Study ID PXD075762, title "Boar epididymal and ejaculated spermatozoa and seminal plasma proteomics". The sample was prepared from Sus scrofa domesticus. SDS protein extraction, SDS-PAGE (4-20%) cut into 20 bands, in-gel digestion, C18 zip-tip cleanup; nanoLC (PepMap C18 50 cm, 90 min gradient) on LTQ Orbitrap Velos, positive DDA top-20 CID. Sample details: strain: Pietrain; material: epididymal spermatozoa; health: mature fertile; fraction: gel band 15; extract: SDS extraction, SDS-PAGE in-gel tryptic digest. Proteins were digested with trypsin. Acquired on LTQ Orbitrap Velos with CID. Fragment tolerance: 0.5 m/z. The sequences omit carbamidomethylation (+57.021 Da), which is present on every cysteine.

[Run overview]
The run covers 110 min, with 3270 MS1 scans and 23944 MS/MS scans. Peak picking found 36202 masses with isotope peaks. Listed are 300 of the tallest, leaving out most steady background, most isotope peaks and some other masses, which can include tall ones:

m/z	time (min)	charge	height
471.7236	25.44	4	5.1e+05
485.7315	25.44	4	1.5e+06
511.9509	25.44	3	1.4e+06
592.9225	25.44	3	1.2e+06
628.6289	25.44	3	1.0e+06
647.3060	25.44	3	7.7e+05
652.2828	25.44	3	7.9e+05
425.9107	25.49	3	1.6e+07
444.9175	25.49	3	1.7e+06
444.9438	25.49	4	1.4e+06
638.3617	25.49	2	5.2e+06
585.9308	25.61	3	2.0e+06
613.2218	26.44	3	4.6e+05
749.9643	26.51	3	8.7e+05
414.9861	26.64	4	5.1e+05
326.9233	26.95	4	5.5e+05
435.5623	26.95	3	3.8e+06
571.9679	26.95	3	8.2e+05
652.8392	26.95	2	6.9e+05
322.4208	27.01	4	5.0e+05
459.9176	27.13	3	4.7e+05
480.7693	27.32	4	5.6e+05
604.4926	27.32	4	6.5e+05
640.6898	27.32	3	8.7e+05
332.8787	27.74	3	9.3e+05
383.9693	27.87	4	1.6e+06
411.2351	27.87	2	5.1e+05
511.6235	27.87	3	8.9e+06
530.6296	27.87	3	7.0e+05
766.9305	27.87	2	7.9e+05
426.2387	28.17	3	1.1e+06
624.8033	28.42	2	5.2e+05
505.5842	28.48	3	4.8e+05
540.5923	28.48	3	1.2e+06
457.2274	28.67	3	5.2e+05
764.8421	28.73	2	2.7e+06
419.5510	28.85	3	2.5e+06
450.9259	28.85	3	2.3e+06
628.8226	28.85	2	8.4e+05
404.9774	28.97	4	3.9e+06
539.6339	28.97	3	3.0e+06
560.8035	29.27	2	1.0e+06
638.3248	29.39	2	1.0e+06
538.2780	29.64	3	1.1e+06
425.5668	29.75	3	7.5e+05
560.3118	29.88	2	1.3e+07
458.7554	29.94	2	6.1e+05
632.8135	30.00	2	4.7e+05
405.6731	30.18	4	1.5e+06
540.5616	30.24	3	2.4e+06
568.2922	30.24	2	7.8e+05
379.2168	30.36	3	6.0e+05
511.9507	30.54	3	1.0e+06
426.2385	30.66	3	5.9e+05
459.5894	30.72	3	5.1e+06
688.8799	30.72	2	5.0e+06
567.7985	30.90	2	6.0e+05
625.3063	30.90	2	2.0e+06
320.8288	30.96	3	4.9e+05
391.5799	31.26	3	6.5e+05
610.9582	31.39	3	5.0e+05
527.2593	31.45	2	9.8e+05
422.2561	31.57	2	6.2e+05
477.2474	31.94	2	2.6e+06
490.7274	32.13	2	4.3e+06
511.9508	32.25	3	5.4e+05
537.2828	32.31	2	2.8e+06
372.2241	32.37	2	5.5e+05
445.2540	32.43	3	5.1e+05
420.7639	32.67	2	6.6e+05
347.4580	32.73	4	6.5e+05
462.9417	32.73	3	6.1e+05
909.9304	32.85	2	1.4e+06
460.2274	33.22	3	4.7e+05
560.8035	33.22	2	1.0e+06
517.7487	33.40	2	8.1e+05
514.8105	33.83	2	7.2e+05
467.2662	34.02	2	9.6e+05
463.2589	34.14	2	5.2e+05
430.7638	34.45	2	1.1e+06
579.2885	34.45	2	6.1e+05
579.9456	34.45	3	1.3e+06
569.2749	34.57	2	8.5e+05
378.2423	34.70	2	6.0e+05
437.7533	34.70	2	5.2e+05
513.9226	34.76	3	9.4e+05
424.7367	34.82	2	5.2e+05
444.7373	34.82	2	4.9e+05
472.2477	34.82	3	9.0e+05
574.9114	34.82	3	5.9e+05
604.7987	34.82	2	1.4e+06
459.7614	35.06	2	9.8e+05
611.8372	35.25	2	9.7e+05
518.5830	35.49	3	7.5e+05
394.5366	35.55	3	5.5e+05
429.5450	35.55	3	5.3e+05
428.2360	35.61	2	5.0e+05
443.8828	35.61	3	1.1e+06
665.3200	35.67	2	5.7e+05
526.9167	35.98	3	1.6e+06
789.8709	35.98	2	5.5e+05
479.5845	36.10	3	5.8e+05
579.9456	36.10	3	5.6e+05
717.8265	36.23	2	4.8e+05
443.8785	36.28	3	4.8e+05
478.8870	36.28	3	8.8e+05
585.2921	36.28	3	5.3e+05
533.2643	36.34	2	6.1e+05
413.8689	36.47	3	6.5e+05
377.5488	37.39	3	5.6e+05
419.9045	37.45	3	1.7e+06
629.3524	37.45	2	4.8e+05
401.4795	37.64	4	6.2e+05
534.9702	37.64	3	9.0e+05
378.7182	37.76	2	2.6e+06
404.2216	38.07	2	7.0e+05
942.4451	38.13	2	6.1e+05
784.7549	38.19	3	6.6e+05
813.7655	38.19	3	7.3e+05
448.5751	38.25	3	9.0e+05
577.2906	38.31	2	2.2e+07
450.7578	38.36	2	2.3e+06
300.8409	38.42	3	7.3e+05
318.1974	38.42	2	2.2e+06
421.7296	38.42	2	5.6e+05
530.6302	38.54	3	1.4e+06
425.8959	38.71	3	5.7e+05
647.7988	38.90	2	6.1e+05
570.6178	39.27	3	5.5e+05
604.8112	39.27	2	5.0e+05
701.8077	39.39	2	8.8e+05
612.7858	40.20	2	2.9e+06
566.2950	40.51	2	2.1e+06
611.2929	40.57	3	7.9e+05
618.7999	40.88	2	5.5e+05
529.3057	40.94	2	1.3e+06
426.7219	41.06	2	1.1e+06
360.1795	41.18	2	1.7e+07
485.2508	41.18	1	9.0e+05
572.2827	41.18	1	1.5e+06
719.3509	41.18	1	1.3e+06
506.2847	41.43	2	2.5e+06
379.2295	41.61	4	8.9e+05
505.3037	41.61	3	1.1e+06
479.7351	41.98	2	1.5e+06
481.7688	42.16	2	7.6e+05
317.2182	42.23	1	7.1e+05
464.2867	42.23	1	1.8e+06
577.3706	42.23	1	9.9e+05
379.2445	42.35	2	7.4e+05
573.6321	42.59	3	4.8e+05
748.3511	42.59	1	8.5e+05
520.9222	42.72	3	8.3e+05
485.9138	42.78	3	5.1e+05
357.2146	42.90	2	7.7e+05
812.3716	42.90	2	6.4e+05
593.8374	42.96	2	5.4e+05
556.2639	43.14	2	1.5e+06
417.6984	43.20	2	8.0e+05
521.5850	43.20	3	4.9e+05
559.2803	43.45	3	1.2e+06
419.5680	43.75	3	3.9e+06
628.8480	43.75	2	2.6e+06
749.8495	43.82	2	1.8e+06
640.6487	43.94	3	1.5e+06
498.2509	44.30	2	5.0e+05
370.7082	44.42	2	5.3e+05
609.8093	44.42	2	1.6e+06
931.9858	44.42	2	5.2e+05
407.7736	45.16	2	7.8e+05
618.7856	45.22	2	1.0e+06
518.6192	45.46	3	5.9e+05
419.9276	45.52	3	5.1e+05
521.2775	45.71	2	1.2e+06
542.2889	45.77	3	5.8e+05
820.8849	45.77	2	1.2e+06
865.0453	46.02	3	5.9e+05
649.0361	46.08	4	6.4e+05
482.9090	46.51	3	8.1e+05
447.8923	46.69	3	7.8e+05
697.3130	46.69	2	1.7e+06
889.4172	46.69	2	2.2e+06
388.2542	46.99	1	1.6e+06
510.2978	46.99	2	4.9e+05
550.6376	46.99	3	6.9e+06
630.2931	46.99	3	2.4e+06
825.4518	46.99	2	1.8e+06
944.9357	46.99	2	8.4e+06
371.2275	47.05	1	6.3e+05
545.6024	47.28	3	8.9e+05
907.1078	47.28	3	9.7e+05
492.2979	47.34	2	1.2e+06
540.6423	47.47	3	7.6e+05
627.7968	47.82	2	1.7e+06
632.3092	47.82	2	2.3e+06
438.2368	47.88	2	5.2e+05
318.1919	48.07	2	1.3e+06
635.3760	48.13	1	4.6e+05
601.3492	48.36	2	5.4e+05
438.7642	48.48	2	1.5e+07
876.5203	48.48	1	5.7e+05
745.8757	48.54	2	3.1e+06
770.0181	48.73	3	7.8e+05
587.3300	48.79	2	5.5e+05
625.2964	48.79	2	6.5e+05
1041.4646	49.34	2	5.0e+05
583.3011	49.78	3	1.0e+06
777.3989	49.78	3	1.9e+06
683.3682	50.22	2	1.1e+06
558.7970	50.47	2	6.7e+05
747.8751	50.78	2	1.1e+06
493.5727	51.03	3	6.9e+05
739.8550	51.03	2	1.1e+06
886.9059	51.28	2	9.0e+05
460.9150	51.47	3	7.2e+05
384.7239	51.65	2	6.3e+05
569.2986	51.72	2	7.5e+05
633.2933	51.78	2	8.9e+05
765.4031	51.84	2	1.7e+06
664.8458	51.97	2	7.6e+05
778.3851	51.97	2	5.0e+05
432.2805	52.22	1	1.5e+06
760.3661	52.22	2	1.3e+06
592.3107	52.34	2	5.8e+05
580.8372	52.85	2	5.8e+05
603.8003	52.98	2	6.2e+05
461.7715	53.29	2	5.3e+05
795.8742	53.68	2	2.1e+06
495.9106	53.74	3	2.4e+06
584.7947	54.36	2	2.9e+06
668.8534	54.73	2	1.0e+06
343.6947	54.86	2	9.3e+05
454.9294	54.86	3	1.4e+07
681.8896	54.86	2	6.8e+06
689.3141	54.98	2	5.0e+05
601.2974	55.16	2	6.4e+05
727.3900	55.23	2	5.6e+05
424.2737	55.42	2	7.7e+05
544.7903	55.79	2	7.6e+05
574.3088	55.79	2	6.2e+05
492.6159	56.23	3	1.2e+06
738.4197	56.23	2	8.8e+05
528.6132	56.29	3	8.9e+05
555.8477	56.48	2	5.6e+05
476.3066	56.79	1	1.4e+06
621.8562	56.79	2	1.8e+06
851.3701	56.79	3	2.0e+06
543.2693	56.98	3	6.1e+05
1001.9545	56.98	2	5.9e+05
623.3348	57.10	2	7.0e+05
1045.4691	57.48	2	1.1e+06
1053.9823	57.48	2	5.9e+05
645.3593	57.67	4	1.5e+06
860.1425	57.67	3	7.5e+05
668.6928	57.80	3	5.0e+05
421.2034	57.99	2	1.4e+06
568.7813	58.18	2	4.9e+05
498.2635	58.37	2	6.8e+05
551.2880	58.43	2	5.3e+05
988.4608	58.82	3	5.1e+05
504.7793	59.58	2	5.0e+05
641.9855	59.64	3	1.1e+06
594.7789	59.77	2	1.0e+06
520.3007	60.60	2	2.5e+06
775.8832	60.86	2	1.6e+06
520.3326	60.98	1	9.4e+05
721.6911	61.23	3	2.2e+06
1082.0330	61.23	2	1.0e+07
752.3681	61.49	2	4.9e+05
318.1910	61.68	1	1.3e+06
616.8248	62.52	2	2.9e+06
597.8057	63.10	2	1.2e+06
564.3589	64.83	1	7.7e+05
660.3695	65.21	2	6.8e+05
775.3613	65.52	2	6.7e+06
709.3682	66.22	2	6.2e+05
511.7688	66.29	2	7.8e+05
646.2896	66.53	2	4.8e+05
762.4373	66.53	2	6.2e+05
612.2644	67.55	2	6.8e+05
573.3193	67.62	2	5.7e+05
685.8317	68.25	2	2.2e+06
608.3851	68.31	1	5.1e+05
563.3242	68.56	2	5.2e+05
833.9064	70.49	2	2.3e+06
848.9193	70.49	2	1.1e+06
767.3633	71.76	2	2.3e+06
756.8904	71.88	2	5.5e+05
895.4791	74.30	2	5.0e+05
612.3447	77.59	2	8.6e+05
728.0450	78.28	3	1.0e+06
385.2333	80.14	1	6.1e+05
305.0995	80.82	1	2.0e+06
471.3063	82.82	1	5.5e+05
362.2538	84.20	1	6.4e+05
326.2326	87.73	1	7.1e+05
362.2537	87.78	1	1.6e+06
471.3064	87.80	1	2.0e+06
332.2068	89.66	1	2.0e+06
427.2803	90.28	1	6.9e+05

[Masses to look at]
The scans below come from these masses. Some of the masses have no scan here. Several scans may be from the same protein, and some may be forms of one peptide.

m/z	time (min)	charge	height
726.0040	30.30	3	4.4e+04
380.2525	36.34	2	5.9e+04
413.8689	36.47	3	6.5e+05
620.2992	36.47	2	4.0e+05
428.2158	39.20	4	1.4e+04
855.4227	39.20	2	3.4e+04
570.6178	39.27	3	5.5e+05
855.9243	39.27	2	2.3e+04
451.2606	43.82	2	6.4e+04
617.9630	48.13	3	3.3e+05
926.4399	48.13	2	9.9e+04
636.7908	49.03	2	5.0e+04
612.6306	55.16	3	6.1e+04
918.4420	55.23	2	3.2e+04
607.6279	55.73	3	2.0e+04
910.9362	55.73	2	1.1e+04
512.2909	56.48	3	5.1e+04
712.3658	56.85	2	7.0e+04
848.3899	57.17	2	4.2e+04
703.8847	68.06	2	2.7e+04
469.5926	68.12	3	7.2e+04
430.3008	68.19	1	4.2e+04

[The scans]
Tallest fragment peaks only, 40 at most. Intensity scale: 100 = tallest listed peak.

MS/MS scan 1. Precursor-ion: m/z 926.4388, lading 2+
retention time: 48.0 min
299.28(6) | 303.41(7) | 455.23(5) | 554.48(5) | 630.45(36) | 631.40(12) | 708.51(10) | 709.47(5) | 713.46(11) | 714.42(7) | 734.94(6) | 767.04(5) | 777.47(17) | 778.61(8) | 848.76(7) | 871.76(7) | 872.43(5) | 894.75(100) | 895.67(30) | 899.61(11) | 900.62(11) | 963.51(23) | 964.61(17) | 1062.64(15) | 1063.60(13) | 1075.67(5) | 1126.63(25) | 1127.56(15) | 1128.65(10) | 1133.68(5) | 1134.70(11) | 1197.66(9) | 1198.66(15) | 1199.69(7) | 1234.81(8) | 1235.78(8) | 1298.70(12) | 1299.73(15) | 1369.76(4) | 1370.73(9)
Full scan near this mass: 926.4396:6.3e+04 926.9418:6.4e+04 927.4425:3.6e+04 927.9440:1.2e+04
Suggested sequence: GVYYATAYWM[+15.9949]PTEKR (very high, 99%)
From: Phospholipase B-like (PLBD1, A0A8D1QID7)
Labelled peaks: y2 (303.41); a4 (455.23); b5 (554.48); y5 (630.45); y5+i (631.40); b7-H2O (708.51); b7-H2O+i (709.47); y12²⁺ (767.04); y6 (777.47); y6+i (778.61); y13²⁺ (848.76); b8-NH3 (872.43); y7 (963.51); y7+i (964.61); b9 (1075.67); y8 (1126.63); y8+i (1127.56); y9 (1197.66); y10 (1298.70); y11 (1369.76)

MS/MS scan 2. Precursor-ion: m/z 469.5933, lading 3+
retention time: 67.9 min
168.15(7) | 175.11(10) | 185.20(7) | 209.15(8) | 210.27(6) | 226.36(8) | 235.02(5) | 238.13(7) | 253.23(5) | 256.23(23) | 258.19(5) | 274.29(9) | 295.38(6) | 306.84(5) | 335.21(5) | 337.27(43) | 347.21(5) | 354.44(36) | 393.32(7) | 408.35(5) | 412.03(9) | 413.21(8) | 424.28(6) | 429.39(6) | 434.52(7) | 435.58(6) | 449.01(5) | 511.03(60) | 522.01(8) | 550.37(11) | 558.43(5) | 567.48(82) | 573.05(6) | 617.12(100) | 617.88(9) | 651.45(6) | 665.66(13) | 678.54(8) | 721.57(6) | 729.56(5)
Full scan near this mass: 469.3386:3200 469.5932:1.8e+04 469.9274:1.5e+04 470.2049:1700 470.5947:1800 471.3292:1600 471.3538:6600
Suggested sequence: SSVLDKVQDFLR (very high, 99%)
From: Phospholipase B-like (PLBD1, A0A8D1QID7)
Labelled peaks: b2 or y1 (175.11); b3-H2O (256.23); b3 (274.29); y10³⁺ (412.03); b8²⁺ (429.39); y8²⁺ (511.03); y4 (550.37); y9²⁺ (567.48); y10²⁺ or b11²⁺ (617.12); y5 (678.54); b7 (729.56)

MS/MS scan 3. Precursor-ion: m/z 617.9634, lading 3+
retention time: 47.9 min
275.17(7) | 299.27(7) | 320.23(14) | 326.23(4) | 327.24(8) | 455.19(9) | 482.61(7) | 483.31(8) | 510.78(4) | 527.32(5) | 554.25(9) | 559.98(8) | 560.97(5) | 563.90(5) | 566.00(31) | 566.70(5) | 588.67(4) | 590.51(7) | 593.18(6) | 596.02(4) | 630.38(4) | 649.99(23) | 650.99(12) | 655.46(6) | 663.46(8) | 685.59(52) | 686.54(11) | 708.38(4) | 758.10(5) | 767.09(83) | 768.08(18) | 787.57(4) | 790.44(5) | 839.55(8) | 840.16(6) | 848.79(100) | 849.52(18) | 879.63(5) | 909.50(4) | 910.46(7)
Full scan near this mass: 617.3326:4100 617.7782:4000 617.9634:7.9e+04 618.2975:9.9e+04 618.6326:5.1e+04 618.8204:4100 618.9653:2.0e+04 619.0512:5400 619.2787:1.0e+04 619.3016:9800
Same neutral mass as scan 1, in a different charge state and at about the same time. Shared peaks include scan 1's b5, y5, y12²⁺ and y13²⁺.
Suggested sequence: GVYYATAYWM[+15.9949]PTEKR (very high, 99%)
From: Phospholipase B-like (PLBD1, A0A8D1QID7)
Labelled peaks: b3 (320.23); a4 (455.19); b4 (483.31); b5 (554.25); y8²⁺ (563.90); y13³⁺ (566.00); y5 (630.38); y10²⁺ (649.99); b6 (655.46); y11²⁺ (685.59); b7-H2O (708.38); y12²⁺ (767.09); y13²⁺ (848.79)

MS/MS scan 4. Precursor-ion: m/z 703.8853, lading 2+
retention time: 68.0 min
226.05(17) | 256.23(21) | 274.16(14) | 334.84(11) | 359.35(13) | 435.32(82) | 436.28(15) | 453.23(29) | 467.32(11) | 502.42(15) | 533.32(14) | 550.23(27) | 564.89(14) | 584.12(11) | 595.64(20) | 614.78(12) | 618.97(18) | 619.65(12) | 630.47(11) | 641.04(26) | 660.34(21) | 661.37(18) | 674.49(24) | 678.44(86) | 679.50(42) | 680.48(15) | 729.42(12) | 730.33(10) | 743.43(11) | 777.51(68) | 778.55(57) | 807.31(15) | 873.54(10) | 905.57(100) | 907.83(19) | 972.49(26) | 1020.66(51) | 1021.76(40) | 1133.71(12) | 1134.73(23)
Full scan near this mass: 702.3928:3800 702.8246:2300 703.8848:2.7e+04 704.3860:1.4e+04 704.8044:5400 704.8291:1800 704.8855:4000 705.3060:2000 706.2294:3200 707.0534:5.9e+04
Same neutral mass as scan 2, in a different charge state and at about the same time. The peaks in common include scan 2's b3, b7, y4 and y5.
Suggested sequence: SSVLDKVQDFLR (very high, 99%)
From: Phospholipase B-like (PLBD1, A0A8D1QID7)
Labelled peaks: b3-H2O (256.23); b3 (274.16); a4 (359.35); y3 (435.32); y3+i (436.28); y7²⁺ (453.23); b5 (502.42); y4-NH3 (533.32); y4 (550.23); b6 (630.47); y11²⁺ or y5-H2O (660.34); y5 (678.44); y5+i (679.50); b7 (729.42); y6 (777.51); y7 (905.57); b9 (972.49); y8 (1020.66); y8+i (1021.76); y9 (1133.71)

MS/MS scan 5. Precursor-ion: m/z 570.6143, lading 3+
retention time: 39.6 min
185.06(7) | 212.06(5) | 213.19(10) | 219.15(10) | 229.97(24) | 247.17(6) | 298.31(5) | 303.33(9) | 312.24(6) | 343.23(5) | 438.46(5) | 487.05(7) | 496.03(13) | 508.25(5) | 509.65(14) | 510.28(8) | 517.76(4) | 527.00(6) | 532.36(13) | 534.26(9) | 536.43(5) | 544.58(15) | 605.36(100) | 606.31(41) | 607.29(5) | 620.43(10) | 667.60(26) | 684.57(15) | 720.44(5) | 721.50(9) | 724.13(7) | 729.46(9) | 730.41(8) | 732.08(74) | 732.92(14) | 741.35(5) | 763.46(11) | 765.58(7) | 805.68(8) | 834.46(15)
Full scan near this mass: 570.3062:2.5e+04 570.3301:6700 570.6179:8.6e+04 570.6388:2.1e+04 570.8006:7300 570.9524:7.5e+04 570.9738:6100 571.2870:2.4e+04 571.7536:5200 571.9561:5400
Suggested sequence: DNIKNYKNDPFWR (high, 90%)
From: Phospholipase B-like (PLBD1, A0A8D1QID7)
Labelled peaks: b2-H2O (212.06); b2-NH3 (213.19); b2 (229.97); y4²⁺ (303.33); b8²⁺ (496.03); y3 (508.25); y12³⁺ (532.36); b9-H2O²⁺ (544.58); y4 (605.36); y4+i (606.31); y9²⁺ (620.43); y10²⁺ (684.57); y5 (720.44); y11-H2O²⁺ (732.08); y6 (834.46)

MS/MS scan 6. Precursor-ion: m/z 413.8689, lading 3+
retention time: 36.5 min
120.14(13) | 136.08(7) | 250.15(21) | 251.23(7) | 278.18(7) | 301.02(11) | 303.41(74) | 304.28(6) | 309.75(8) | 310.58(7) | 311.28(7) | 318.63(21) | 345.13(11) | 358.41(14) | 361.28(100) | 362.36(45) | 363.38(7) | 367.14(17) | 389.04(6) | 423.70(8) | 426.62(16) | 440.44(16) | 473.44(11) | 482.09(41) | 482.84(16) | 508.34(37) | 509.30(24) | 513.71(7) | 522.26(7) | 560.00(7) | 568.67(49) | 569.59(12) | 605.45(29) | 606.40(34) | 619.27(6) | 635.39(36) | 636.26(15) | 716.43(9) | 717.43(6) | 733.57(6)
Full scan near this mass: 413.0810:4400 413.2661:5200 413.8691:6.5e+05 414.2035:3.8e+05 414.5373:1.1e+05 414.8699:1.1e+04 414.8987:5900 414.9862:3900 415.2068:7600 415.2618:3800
Relative to scan 5, this peptide measures about 470.24 Da lighter. The peaks in common include that scan's y3, y4 and y4²⁺.
Suggested sequence: NYKNDPFWR (high, 95%)
From: Phospholipase B-like (PLBD1, A0A8D1QID7)
Labelled peaks: imm F (120.14); imm Y (136.08); a2 (250.15); b2 (278.18); y4²⁺ (303.41); b5²⁺ (318.63); y2 (361.28); b6²⁺ (367.14); b7²⁺ (440.44); y7²⁺ (482.09); y3 (508.34); y4 (605.45); b5 (635.39); b5+i (636.26)

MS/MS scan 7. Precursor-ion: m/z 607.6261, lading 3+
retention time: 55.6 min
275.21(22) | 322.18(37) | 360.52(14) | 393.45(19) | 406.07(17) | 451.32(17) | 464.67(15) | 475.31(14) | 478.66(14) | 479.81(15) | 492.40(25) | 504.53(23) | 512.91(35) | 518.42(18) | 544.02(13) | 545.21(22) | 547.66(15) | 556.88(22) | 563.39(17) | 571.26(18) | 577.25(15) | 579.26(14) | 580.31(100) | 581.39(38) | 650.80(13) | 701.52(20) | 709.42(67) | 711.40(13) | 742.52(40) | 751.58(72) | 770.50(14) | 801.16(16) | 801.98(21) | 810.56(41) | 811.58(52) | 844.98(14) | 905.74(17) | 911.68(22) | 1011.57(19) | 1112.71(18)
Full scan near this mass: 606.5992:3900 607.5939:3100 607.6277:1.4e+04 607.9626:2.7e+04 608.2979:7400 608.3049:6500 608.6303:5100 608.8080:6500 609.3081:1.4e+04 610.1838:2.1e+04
Suggested sequence: YGVTKFSDLTEEEFR (very high, 99%)
From: Cathepsin F (CTSF, A0A8D0NBE3)
Labelled peaks: b5²⁺ (275.21); y2 (322.18); y3 (451.32); b10²⁺ (556.88); y9²⁺ or y4-NH3 (563.39); y4 (580.31); y4+i (581.39); y5 (709.42); y12²⁺ (751.58); y13²⁺ (801.16); y6 (810.56); b9 (1011.57); b10 (1112.71)

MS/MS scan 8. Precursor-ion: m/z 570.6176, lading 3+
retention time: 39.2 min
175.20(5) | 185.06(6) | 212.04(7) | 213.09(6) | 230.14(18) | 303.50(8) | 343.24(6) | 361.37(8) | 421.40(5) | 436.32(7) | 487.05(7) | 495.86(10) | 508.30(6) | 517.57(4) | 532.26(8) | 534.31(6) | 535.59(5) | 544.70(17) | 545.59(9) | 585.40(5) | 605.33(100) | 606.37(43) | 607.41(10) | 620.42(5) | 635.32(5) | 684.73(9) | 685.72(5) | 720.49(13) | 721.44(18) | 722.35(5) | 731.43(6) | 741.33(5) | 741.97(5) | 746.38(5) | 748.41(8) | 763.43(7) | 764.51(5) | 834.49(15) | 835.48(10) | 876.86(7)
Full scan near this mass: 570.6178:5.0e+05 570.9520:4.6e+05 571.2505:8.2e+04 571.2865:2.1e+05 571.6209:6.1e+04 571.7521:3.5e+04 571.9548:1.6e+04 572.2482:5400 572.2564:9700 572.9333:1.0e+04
Same precursor as scan 5 and at about the same time. Shared peaks include scan 5's b2, b8²⁺, y3, y4, y5, y6, y9²⁺ and y10²⁺.
Suggested sequence: DNIKNYKNDPFWR (very high, 99%)
From: Phospholipase B-like (PLBD1, A0A8D1QID7)
Labelled peaks: y1 (175.20); b2 (230.14); y2 (361.37); b8²⁺ (495.86); y3 (508.30); b9-H2O²⁺ or b9-NH3²⁺ (544.70); b5 (585.40); y4 (605.33); y4+i (606.37); y9²⁺ (620.42); y10²⁺ (684.73); y5 (720.49); b6-NH3 (731.43); b6 (748.41); y6 (834.49); y6+i (835.48)

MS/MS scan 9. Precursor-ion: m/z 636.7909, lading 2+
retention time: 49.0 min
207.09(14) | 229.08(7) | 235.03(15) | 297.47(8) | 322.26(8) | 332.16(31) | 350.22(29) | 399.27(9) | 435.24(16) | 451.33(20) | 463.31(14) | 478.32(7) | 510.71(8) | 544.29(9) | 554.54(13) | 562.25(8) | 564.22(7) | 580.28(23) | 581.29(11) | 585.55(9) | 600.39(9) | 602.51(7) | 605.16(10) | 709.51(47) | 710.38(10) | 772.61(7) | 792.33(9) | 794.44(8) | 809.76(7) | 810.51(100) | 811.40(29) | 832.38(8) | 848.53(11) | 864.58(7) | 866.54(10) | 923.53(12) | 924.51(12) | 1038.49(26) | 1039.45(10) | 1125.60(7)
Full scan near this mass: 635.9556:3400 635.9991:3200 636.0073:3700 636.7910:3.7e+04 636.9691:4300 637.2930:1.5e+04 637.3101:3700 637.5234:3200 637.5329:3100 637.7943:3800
Compared with scan 7, the neutral mass is about 548.29 Da lighter. Recurring here: scan 7's y3, y4, y5 and y6. Shifted by that mass: that scan's b9 to 463.31 (b4 here), b10 to 564.22 (b5 here).
Suggested sequence: FSDLTEEEFR (very high, 99%)
From: Cathepsin F (CTSF, A0A8D0NBE3)
Labelled peaks: a2 (207.09); b2 (235.03); y2 or a3 (322.26); b3-H2O (332.16); b3 (350.22); a4 (435.24); y3 (451.33); b4 (463.31); y9-H2O²⁺ (554.54); y4-H2O (562.25); b5 (564.22); y4 (580.28); y4+i (581.29); y5 (709.51); y5+i (710.38); y6-H2O (792.33); a7 (794.44); y6 (810.51); y6+i (811.40); y7 (923.53); y8 (1038.49); y8+i (1039.45); y9 (1125.60)

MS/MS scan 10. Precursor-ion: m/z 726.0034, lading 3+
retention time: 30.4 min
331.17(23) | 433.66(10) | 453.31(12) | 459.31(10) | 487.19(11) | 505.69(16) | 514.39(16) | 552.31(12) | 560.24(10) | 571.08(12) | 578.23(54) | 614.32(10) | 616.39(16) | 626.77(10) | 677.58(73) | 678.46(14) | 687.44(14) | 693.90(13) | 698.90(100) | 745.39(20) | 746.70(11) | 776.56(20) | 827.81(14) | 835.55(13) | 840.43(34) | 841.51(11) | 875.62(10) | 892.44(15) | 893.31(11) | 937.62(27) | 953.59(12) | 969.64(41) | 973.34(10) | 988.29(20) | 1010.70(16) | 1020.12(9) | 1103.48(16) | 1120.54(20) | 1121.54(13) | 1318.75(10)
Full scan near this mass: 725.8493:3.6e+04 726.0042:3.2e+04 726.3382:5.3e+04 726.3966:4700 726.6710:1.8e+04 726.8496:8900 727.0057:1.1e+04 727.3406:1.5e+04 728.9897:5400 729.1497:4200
Suggested sequence: HTGYVM[+31.9898]AQMDGLYVGAM[+15.9949]KR (low, 45%); else HTGYVMAQM[+31.9898]DGLYVGAM[+15.9949]KR (low, 40%)
Positional isomers that this scan does not fully resolve.
From: Phospholipase B-like (PLBD1, A0A8D1QID7)
Labelled peaks for the leading candidate: b4 (459.31); y9²⁺ (505.69); y5 (578.23); y6 (677.58); y6+i (678.46); y7 (840.43); y7+i (841.51); a8 (892.44); b17²⁺ (937.62); y8 (953.59); y17²⁺ (969.64); y9 (1010.70); y18²⁺ (1020.12)

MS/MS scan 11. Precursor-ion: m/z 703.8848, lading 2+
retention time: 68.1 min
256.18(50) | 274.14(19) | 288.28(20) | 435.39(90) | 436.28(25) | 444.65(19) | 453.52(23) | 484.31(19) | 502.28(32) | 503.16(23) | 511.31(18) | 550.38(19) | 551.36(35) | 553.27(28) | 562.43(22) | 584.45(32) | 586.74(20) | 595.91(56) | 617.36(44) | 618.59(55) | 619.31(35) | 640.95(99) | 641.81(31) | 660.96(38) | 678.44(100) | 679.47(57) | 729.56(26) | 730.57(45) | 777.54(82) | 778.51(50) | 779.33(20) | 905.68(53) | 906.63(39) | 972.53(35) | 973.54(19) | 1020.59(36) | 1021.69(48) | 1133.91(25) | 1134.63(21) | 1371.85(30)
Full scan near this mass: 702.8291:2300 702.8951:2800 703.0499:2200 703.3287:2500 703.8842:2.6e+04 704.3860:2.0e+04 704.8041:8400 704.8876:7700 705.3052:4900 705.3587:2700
Same precursor as scan 4 and at about the same time. Recurring here: scan 4's y3, y4, y5, y6, y7, y7²⁺, y8 and y9.
Suggested sequence: SSVLDKVQDFLR (very high, 99%)
From: Phospholipase B-like (PLBD1, A0A8D1QID7)
Labelled peaks: b3-H2O (256.18); b3 (274.14); y2 (288.28); y3 (435.39); y3+i (436.28); y7²⁺ (453.52); b5-H2O (484.31); b5 (502.28); y4 (550.38); y5 (678.44); y5+i (679.47); b7 (729.56); y6 (777.54); y6+i (778.51); y7 (905.68); y7+i (906.63); b9 (972.53); b9+i (973.54); y8 (1020.59); y9 (1133.91)

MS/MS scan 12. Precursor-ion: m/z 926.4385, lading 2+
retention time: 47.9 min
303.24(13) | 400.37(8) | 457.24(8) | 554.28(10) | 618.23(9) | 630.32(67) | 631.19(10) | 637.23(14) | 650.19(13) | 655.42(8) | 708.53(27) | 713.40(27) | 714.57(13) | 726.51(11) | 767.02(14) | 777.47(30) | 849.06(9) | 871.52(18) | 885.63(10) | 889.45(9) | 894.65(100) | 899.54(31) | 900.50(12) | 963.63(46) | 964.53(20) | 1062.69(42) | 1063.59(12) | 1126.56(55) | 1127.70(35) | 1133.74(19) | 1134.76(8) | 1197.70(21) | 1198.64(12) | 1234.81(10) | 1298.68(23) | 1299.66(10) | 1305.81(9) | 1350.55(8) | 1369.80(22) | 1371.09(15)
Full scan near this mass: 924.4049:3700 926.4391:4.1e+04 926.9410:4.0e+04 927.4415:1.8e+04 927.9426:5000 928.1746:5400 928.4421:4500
The same precursor as scan 1 and at about the same time. Recurring here: scan 1's y5, y6, y7, y8, y9, y10, y11 and y12²⁺.
Suggested sequence: GVYYATAYWM[+15.9949]PTEKR (very high, 99%)
From: Phospholipase B-like (PLBD1, A0A8D1QID7)
Labelled peaks: y2 (303.24); b5 (554.28); y5 (630.32); y5+i (631.19); b6-H2O (637.23); y10²⁺ (650.19); b6 (655.42); b7 (726.51); y12²⁺ (767.02); y6 (777.47); b8-H2O (871.52); b8 (889.45); y7 (963.63); y7+i (964.53); y8 (1126.56); y8+i (1127.70); y9 (1197.70); y9+i (1198.64); y10 (1298.68); y10+i (1299.66); y11 (1369.80)

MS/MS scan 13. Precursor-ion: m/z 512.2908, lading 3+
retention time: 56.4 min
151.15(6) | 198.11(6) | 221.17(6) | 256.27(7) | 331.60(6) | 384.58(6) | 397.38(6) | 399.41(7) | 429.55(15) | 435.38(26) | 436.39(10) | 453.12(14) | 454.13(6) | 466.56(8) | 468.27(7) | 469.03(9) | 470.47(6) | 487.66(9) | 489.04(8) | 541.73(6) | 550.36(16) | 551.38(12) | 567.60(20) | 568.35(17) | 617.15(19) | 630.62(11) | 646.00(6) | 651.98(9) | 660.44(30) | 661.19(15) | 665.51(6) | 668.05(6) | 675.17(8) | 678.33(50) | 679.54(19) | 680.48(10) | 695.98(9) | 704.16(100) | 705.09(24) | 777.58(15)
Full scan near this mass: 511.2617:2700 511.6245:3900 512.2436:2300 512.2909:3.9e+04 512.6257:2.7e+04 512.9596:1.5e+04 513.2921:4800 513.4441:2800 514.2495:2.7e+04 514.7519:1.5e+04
Relative to scan 2, the neutral mass is about 128.09 Da heavier. The peaks in common include that scan's y4, y5 and y9²⁺.
Suggested sequence: KSSVLDKVQDFLR (very high, 99%)
From: Phospholipase B-like (PLBD1, A0A8D1QID7)
Labelled peaks: b2-H2O (198.11); b8²⁺ (429.55); y3 (435.38); y3+i (436.39); y4 (550.36); y9²⁺ (567.60); y10²⁺ (617.15); b6 (630.62); y11²⁺ (660.44); y5 (678.33); y12²⁺ (704.16); y6 (777.58)

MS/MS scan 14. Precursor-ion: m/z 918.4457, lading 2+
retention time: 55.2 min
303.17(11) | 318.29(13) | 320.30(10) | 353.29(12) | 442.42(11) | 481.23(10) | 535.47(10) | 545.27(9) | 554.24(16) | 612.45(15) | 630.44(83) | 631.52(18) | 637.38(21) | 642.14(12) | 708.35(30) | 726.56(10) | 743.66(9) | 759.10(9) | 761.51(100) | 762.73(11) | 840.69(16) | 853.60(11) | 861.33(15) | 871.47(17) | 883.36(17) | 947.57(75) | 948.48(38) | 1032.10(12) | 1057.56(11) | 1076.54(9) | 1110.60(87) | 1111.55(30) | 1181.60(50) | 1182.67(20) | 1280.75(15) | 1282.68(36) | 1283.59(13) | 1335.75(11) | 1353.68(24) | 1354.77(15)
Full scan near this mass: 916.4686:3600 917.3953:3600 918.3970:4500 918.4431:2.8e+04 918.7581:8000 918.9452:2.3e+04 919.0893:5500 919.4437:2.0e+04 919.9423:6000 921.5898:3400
Against scan 12, the neutral mass is about 15.99 Da lighter. The peaks in common include that scan's b5 and y5. Shifted by that mass: that scan's y6 to 761.51, y7 to 947.57, y8 to 1110.60, y9 to 1181.60, y10 to 1282.68.
Suggested sequence: GVYYATAYWMPTEKR (very high, 99%)
From: Phospholipase B-like (PLBD1, A0A8D1QID7)
Labelled peaks: y2 or b3-NH3 (303.17); b3 (320.30); b5 (554.24); y5-H2O (612.45); y5 (630.44); y5+i (631.52); b6-H2O (637.38); y10²⁺ (642.14); b7-H2O (708.35); y12²⁺ (759.10); y6 (761.51); y13²⁺ (840.69); b8-H2O (871.47); y7 (947.57); y7+i (948.48); b9-H2O (1057.56); y8 (1110.60); y8+i (1111.55); y9 (1181.60); y9+i (1182.67); y10 (1282.68); y10+i (1283.59); y11-H2O (1335.75); y11 (1353.68); y11+i (1354.77)

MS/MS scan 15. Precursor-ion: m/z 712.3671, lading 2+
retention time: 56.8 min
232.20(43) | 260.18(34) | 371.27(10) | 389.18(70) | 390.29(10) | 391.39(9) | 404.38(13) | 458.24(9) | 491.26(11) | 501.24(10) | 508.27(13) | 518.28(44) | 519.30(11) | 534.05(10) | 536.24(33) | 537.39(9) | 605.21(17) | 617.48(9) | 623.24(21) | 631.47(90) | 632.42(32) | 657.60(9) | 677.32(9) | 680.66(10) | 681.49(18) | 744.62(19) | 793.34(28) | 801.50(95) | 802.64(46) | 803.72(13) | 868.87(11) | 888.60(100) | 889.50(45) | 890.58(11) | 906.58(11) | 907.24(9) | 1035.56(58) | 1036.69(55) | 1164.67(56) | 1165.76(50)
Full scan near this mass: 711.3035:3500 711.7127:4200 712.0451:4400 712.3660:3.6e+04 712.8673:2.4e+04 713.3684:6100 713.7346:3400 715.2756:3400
Suggested sequence: CVEFSGIINTGVK (very high, 99%)
From: UPAR/Ly6 domain-containing protein (A0A8D0KAB6)
Labelled peaks: a2 (232.20); b2 (260.18); b3-H2O (371.27); b3 (389.18); b3+i (390.29); y4 (404.38); y5-NH3 (501.24); a4 (508.27); y5 (518.28); y5+i (519.30); b4 (536.24); b4+i (537.39); b5-H2O (605.21); b5 (623.24); y6 (631.47); y6+i (632.42); y7 (744.62); b7 (793.34); y8 (801.50); y8+i (802.64); y9 (888.60); y9+i (889.50); b8 (906.58); y10 (1035.56); y11 (1164.67); y11+i (1165.76)

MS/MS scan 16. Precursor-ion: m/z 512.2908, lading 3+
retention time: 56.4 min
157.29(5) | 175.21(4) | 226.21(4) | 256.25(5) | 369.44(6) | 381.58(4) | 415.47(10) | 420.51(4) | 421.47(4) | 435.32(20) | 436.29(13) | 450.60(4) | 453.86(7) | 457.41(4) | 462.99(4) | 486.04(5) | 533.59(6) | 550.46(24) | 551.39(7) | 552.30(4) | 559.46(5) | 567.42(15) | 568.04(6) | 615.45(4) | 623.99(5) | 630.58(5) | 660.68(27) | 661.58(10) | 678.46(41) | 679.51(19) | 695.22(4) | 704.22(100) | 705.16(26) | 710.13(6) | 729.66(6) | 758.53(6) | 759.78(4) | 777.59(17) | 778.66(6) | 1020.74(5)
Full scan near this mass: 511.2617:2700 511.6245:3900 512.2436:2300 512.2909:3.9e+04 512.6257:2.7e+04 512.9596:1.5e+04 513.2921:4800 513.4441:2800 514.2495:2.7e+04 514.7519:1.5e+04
Same precursor as scan 13 and at about the same time. Shared peaks include that scan's b6, y3, y4, y5, y6, y9²⁺, y11²⁺ and y12²⁺.
Suggested sequence: KSSVLDKVQDFLR (very high, 99%)
From: Phospholipase B-like (PLBD1, A0A8D1QID7)
Labelled peaks: y1-H2O (157.29); y1 (175.21); b8-H2O²⁺ (420.51); y3 (435.32); y4 (550.46); y4+i (551.39); y9²⁺ (567.42); b11-H2O²⁺ (615.45); b6 (630.58); y11²⁺ (660.68); y5 (678.46); y5+i (679.51); y12²⁺ (704.22); b7 (758.53); y6 (777.59); y6+i (778.66); y8 (1020.74)

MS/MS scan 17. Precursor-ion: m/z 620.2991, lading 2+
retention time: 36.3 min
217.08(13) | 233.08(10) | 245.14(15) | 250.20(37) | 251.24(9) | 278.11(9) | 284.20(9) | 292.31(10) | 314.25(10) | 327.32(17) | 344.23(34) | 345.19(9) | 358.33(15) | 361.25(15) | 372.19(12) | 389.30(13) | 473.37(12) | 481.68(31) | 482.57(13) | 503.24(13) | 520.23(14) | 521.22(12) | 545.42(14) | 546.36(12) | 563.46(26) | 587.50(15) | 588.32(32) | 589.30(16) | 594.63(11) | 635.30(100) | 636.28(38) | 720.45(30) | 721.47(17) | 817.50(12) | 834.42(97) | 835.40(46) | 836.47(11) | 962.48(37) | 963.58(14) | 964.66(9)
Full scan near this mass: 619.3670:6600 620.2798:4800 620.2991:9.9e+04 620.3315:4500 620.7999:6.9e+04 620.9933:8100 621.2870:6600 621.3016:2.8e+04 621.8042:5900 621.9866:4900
The same neutral mass as scan 6, at another charge and at about the same time. The peaks in common include that scan's b2, b5, y2 and y7²⁺.
Suggested sequence: NYKNDPFWR (very high, 99%)
From: Phospholipase B-like (PLBD1, A0A8D1QID7)
Labelled peaks: a2 (250.20); b2 (278.11); y2-NH3 (344.23); y2 (361.25); b3-NH3 (389.30); y7²⁺ (481.68); b4-NH3 (503.24); b4 (520.23); y8²⁺ (563.46); y4-NH3 (588.32); y4-NH3+i (589.30); b5 (635.30); b5+i (636.28); y5 (720.45); y5+i (721.47); y6 (834.42); y6+i (835.40); y7 (962.48); y7+i (963.58)

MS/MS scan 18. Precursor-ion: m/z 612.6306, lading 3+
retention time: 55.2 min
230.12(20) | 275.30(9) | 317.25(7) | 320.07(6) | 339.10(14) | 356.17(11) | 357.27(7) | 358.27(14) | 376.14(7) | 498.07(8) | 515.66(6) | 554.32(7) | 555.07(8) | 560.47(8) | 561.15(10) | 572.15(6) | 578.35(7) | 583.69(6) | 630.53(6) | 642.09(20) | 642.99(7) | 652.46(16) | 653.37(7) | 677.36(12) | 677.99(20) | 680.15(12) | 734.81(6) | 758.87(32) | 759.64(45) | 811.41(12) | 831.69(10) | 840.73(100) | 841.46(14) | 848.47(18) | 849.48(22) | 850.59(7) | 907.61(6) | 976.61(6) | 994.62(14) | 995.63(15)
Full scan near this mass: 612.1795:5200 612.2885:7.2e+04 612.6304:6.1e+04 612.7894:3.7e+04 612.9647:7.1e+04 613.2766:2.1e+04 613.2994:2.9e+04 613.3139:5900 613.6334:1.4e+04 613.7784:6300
Same neutral mass as scan 14, at another charge and at about the same time. The peaks in common include scan 14's b3, b5, y5, y10²⁺, y12²⁺ and y13²⁺.
Suggested sequence: GVYYATAYWMPTEKR (high, 90%)
From: Phospholipase B-like (PLBD1, A0A8D1QID7)
Labelled peaks: b3 (320.07); b5 (554.32); y5 (630.53); y10²⁺ (642.09); b11²⁺ (652.46); y11²⁺ (677.36); y12²⁺ (758.87); b14²⁺ or y13-H2O²⁺ (831.69); y13²⁺ (840.73)

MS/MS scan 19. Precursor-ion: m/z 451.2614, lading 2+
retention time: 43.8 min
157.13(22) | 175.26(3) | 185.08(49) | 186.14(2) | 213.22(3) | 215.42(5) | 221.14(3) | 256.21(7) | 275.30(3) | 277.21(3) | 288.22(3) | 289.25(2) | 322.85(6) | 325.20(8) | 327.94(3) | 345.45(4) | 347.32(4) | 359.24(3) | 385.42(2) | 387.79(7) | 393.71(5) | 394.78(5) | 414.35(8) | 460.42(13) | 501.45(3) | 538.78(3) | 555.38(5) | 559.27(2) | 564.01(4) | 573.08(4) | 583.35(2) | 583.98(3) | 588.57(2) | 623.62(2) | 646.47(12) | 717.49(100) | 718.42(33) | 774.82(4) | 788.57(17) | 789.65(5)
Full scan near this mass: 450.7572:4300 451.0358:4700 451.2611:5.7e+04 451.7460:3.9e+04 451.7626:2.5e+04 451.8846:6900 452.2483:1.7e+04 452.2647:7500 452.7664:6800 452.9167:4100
Suggested sequence: LAAWLAEK (very high, 99%)
From: Cathepsin F (CTSF, A0A8D0NBE3)
Labelled peaks: a2 (157.13); b2 (185.08); b3 (256.21); y3 (347.32); a4 (414.35); y4 (460.42); b5 (555.38); y5 (646.47); y6 (717.49); y6+i (718.42); y7 (788.57); y7+i (789.65)

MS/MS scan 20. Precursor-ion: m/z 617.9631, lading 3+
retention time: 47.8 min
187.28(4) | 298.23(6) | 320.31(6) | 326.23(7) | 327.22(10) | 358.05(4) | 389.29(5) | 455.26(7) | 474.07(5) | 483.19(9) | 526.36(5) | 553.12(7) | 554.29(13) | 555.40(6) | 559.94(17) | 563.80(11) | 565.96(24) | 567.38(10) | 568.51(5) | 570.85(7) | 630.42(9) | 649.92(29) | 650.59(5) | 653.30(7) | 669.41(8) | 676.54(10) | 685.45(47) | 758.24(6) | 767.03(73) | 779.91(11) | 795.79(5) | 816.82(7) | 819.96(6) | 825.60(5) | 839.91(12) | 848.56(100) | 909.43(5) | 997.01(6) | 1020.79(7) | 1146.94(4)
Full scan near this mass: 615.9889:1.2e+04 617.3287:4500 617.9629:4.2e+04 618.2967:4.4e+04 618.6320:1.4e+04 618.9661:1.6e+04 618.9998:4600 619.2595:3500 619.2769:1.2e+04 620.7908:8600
Same precursor as scan 3 and at about the same time. Shared peaks include that scan's b5, y5, y8²⁺, y10²⁺, y11²⁺, y12²⁺, y13²⁺ and y13³⁺.
Suggested sequence: GVYYATAYWM[+15.9949]PTEKR (very high, 99%)
From: Phospholipase B-like (PLBD1, A0A8D1QID7)
Labelled peaks: b3 (320.31); y6²⁺ (389.29); a4 (455.26); b4 (483.19); a5 (526.36); b5 (554.29); b5+i (555.40); y8²⁺ (563.80); y13³⁺ (565.96); y5 (630.42); y10²⁺ (649.92); y11-H2O²⁺ (676.54); y11²⁺ (685.45); y12²⁺ (767.03); y13²⁺ (848.56)

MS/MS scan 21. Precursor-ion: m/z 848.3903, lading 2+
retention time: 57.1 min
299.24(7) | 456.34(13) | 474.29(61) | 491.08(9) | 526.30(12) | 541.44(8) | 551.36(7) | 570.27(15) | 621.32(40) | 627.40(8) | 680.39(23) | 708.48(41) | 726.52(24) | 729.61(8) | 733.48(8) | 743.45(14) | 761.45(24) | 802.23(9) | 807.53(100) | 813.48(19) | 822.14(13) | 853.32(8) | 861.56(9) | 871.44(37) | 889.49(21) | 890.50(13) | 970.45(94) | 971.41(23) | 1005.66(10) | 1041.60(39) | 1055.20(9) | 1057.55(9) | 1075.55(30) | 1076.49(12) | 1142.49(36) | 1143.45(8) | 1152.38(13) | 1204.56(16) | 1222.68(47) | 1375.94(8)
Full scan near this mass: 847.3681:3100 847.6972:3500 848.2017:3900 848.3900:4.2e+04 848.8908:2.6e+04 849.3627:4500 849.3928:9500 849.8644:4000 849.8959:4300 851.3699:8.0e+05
Against scan 12, the neutral mass is about 156.10 Da lighter. Shared peaks include that scan's b7 and b8. Moved by the same mass: scan 12's y5 to 474.29 (y4 here), y6 to 621.32 (y5 here), y7 to 807.53 (y6 here), y8 to 970.45 (y7 here), y9 to 1041.60 (y8 here).
Suggested sequence: GVYYATAYWM[+15.9949]PTEK (high, 90%)
From: Phospholipase B-like (PLBD1, A0A8D1QID7)
Labelled peaks: y4-H2O (456.34); y4 (474.29); a5 (526.30); y5 (621.32); a6 (627.40); b7-H2O (708.48); b7 (726.52); y12-H2O²⁺ (761.45); y6 (807.53); a8 (861.56); b8-H2O (871.44); b8 (889.49); b8+i (890.50); y7 (970.45); y7+i (971.41); y8 (1041.60); b9-H2O (1057.55); b9 (1075.55); b9+i (1076.49); y9 (1142.49); y9+i (1143.45); b10-H2O (1204.56); b10 (1222.68)

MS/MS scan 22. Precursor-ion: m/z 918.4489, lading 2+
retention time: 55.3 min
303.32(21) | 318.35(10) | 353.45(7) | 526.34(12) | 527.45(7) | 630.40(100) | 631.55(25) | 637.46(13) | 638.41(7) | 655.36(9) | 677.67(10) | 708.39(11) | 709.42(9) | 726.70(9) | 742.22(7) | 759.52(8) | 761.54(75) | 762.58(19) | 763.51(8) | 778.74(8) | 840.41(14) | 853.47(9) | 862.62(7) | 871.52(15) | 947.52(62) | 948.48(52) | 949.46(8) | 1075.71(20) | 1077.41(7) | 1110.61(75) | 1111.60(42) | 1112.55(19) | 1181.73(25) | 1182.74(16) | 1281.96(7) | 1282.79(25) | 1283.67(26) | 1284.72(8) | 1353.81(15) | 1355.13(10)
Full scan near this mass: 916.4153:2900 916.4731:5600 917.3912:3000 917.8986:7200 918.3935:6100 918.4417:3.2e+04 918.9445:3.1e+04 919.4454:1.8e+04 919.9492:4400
Same precursor as scan 14 and at about the same time. The peaks in common include scan 14's y5, y6, y7, y8, y9, y10, y11 and y13²⁺.
Suggested sequence: GVYYATAYWMPTEKR (high, 90%)
From: Phospholipase B-like (PLBD1, A0A8D1QID7)
Labelled peaks: y2 (303.32); a5 (526.34); y5 (630.40); y5+i (631.55); b6-H2O (637.46); b6 (655.36); y11²⁺ (677.67); b7-H2O (708.39); y6 (761.54); y6+i (762.58); y13²⁺ (840.41); b8-H2O (871.52); y7 (947.52); b9 (1075.71); y8 (1110.61); y8+i (1111.60); y9 (1181.73); y9+i (1182.74); y10 (1282.79); y11 (1353.81)

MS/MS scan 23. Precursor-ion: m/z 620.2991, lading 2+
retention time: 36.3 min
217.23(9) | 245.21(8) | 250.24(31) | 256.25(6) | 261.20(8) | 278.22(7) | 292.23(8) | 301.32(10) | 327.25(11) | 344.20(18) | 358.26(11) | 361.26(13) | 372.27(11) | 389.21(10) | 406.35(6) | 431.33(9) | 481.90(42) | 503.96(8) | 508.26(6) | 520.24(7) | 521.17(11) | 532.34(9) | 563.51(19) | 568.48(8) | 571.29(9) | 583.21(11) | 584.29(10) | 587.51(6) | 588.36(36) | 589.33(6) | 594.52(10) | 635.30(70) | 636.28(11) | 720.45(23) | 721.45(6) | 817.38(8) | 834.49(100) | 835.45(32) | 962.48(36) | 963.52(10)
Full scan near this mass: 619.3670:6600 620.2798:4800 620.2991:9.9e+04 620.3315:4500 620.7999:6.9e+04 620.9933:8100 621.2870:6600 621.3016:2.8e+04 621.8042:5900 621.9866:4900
The same precursor as scan 17 and at about the same time. Shared peaks include that scan's b4, b5, y2, y5, y6, y7, y7²⁺ and y8²⁺.
Suggested sequence: NYKNDPFWR (very high, 99%)
From: Phospholipase B-like (PLBD1, A0A8D1QID7)
Labelled peaks: a2 (250.24); b2-NH3 (261.20); b2 (278.22); y2-NH3 (344.20); y2 (361.26); b3-NH3 (389.21); b3 (406.35); y7²⁺ (481.90); y3 (508.26); b4 (520.24); y8²⁺ (563.51); y4-NH3 (588.36); y4-NH3+i (589.33); b5 (635.30); b5+i (636.28); y5 (720.45); y5+i (721.45); y6-NH3 (817.38); y6 (834.49); y6+i (835.45); y7 (962.48); y7+i (963.52)

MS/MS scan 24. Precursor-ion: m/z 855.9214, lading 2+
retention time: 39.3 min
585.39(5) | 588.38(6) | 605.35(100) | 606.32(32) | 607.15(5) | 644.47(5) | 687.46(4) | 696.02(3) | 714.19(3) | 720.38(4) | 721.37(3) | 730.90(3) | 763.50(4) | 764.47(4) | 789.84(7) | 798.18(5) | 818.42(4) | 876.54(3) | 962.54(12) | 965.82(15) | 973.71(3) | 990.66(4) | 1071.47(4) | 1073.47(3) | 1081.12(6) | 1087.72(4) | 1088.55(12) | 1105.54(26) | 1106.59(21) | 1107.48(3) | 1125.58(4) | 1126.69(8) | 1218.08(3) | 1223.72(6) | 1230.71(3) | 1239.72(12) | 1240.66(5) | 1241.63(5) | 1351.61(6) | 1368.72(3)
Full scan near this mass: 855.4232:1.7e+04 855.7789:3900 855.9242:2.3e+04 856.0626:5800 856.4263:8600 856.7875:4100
Suggested sequence: DNIKNYKNDPFWR with an M+1 precursor (very high, 98%)
From: Phospholipase B-like (PLBD1, A0A8D1QID7)
Labelled peaks: b5 (585.39); y4-NH3 (588.38); y4 (605.35); y4+i (606.32); y5 (720.38); b7 (876.54); y7 (962.54); b8 (990.66); b9-NH3 (1088.55); b9 (1105.54); b9+i (1106.59); y8 (1125.58); y9 (1239.72); y9+i (1240.66)

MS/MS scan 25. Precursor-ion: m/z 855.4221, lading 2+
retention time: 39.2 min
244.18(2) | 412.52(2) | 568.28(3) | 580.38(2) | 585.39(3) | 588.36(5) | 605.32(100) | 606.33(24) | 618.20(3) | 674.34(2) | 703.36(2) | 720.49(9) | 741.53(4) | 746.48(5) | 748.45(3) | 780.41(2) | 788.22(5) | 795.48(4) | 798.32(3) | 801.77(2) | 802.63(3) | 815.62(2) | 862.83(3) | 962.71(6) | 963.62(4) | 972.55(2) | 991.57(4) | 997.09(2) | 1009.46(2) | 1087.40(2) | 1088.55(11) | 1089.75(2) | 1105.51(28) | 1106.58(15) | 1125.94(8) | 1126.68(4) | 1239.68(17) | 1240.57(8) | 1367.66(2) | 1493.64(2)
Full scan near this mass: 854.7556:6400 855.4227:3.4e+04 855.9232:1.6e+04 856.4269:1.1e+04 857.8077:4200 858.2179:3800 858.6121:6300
The same neutral mass as scan 8, in a different charge state and at about the same time. Recurring here: scan 8's b5, b6, y4 and y5.
Suggested sequence: DNIKNYKNDPFWR (very high, 99%)
From: Phospholipase B-like (PLBD1, A0A8D1QID7)
Labelled peaks: b5-NH3 (568.28); b5 (585.39); y4-NH3 (588.36); y4 (605.32); y4+i (606.33); y5-NH3 (703.36); y5 (720.49); b6 (748.45); b8-H2O (972.55); b9-NH3 (1088.55); b9-NH3+i (1089.75); b9 (1105.51); b9+i (1106.58); y9 (1239.68); y9+i (1240.57); y10 (1367.66)

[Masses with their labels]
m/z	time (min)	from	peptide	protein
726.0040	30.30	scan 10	HTGYVM[+31.9898]AQMDGLYVGAM[+15.9949]KR (site uncertain)	PLBD1
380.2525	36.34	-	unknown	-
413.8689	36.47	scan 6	NYKNDPFWR	PLBD1
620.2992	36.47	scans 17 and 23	NYKNDPFWR	PLBD1
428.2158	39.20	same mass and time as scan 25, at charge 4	DNIKNYKNDPFWR	PLBD1
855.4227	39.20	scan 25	DNIKNYKNDPFWR	PLBD1
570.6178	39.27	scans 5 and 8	DNIKNYKNDPFWR	PLBD1
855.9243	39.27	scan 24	DNIKNYKNDPFWR with an M+1 precursor	PLBD1
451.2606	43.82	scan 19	LAAWLAEK	CTSF
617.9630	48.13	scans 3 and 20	GVYYATAYWM[+15.9949]PTEKR	PLBD1
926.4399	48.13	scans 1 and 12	GVYYATAYWM[+15.9949]PTEKR	PLBD1
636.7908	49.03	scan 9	FSDLTEEEFR	CTSF
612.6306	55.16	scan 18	GVYYATAYWMPTEKR	PLBD1
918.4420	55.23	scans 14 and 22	GVYYATAYWMPTEKR	PLBD1
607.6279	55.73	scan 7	YGVTKFSDLTEEEFR	CTSF
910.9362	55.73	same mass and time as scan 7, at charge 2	YGVTKFSDLTEEEFR	CTSF
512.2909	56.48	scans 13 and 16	KSSVLDKVQDFLR	PLBD1
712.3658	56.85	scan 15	CVEFSGIINTGVK	UPAR/Ly6 domain-containing protein (A0A8D0KAB6)
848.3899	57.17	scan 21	GVYYATAYWM[+15.9949]PTEK	PLBD1
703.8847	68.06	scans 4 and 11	SSVLDKVQDFLR	PLBD1
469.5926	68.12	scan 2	SSVLDKVQDFLR	PLBD1
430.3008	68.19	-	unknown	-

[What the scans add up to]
- Scans 1, 2, 3, 4, 5, 6, 8, 10, 11, 12, 13, 14, 16, 17, 18, 20, 21, 22, 23, 24 and 25: 7 peptides of Phospholipase B-like (PLBD1, A0A8D1QID7). These scans cover residues 35-49, 124-136 and 144-175 of its 544 residues.
- Scans 7, 9 and 19: 3 peptides of Cathepsin F (CTSF, A0A8D0NBE3). These scans cover residues 237-251 and 396-403 of its 490 residues.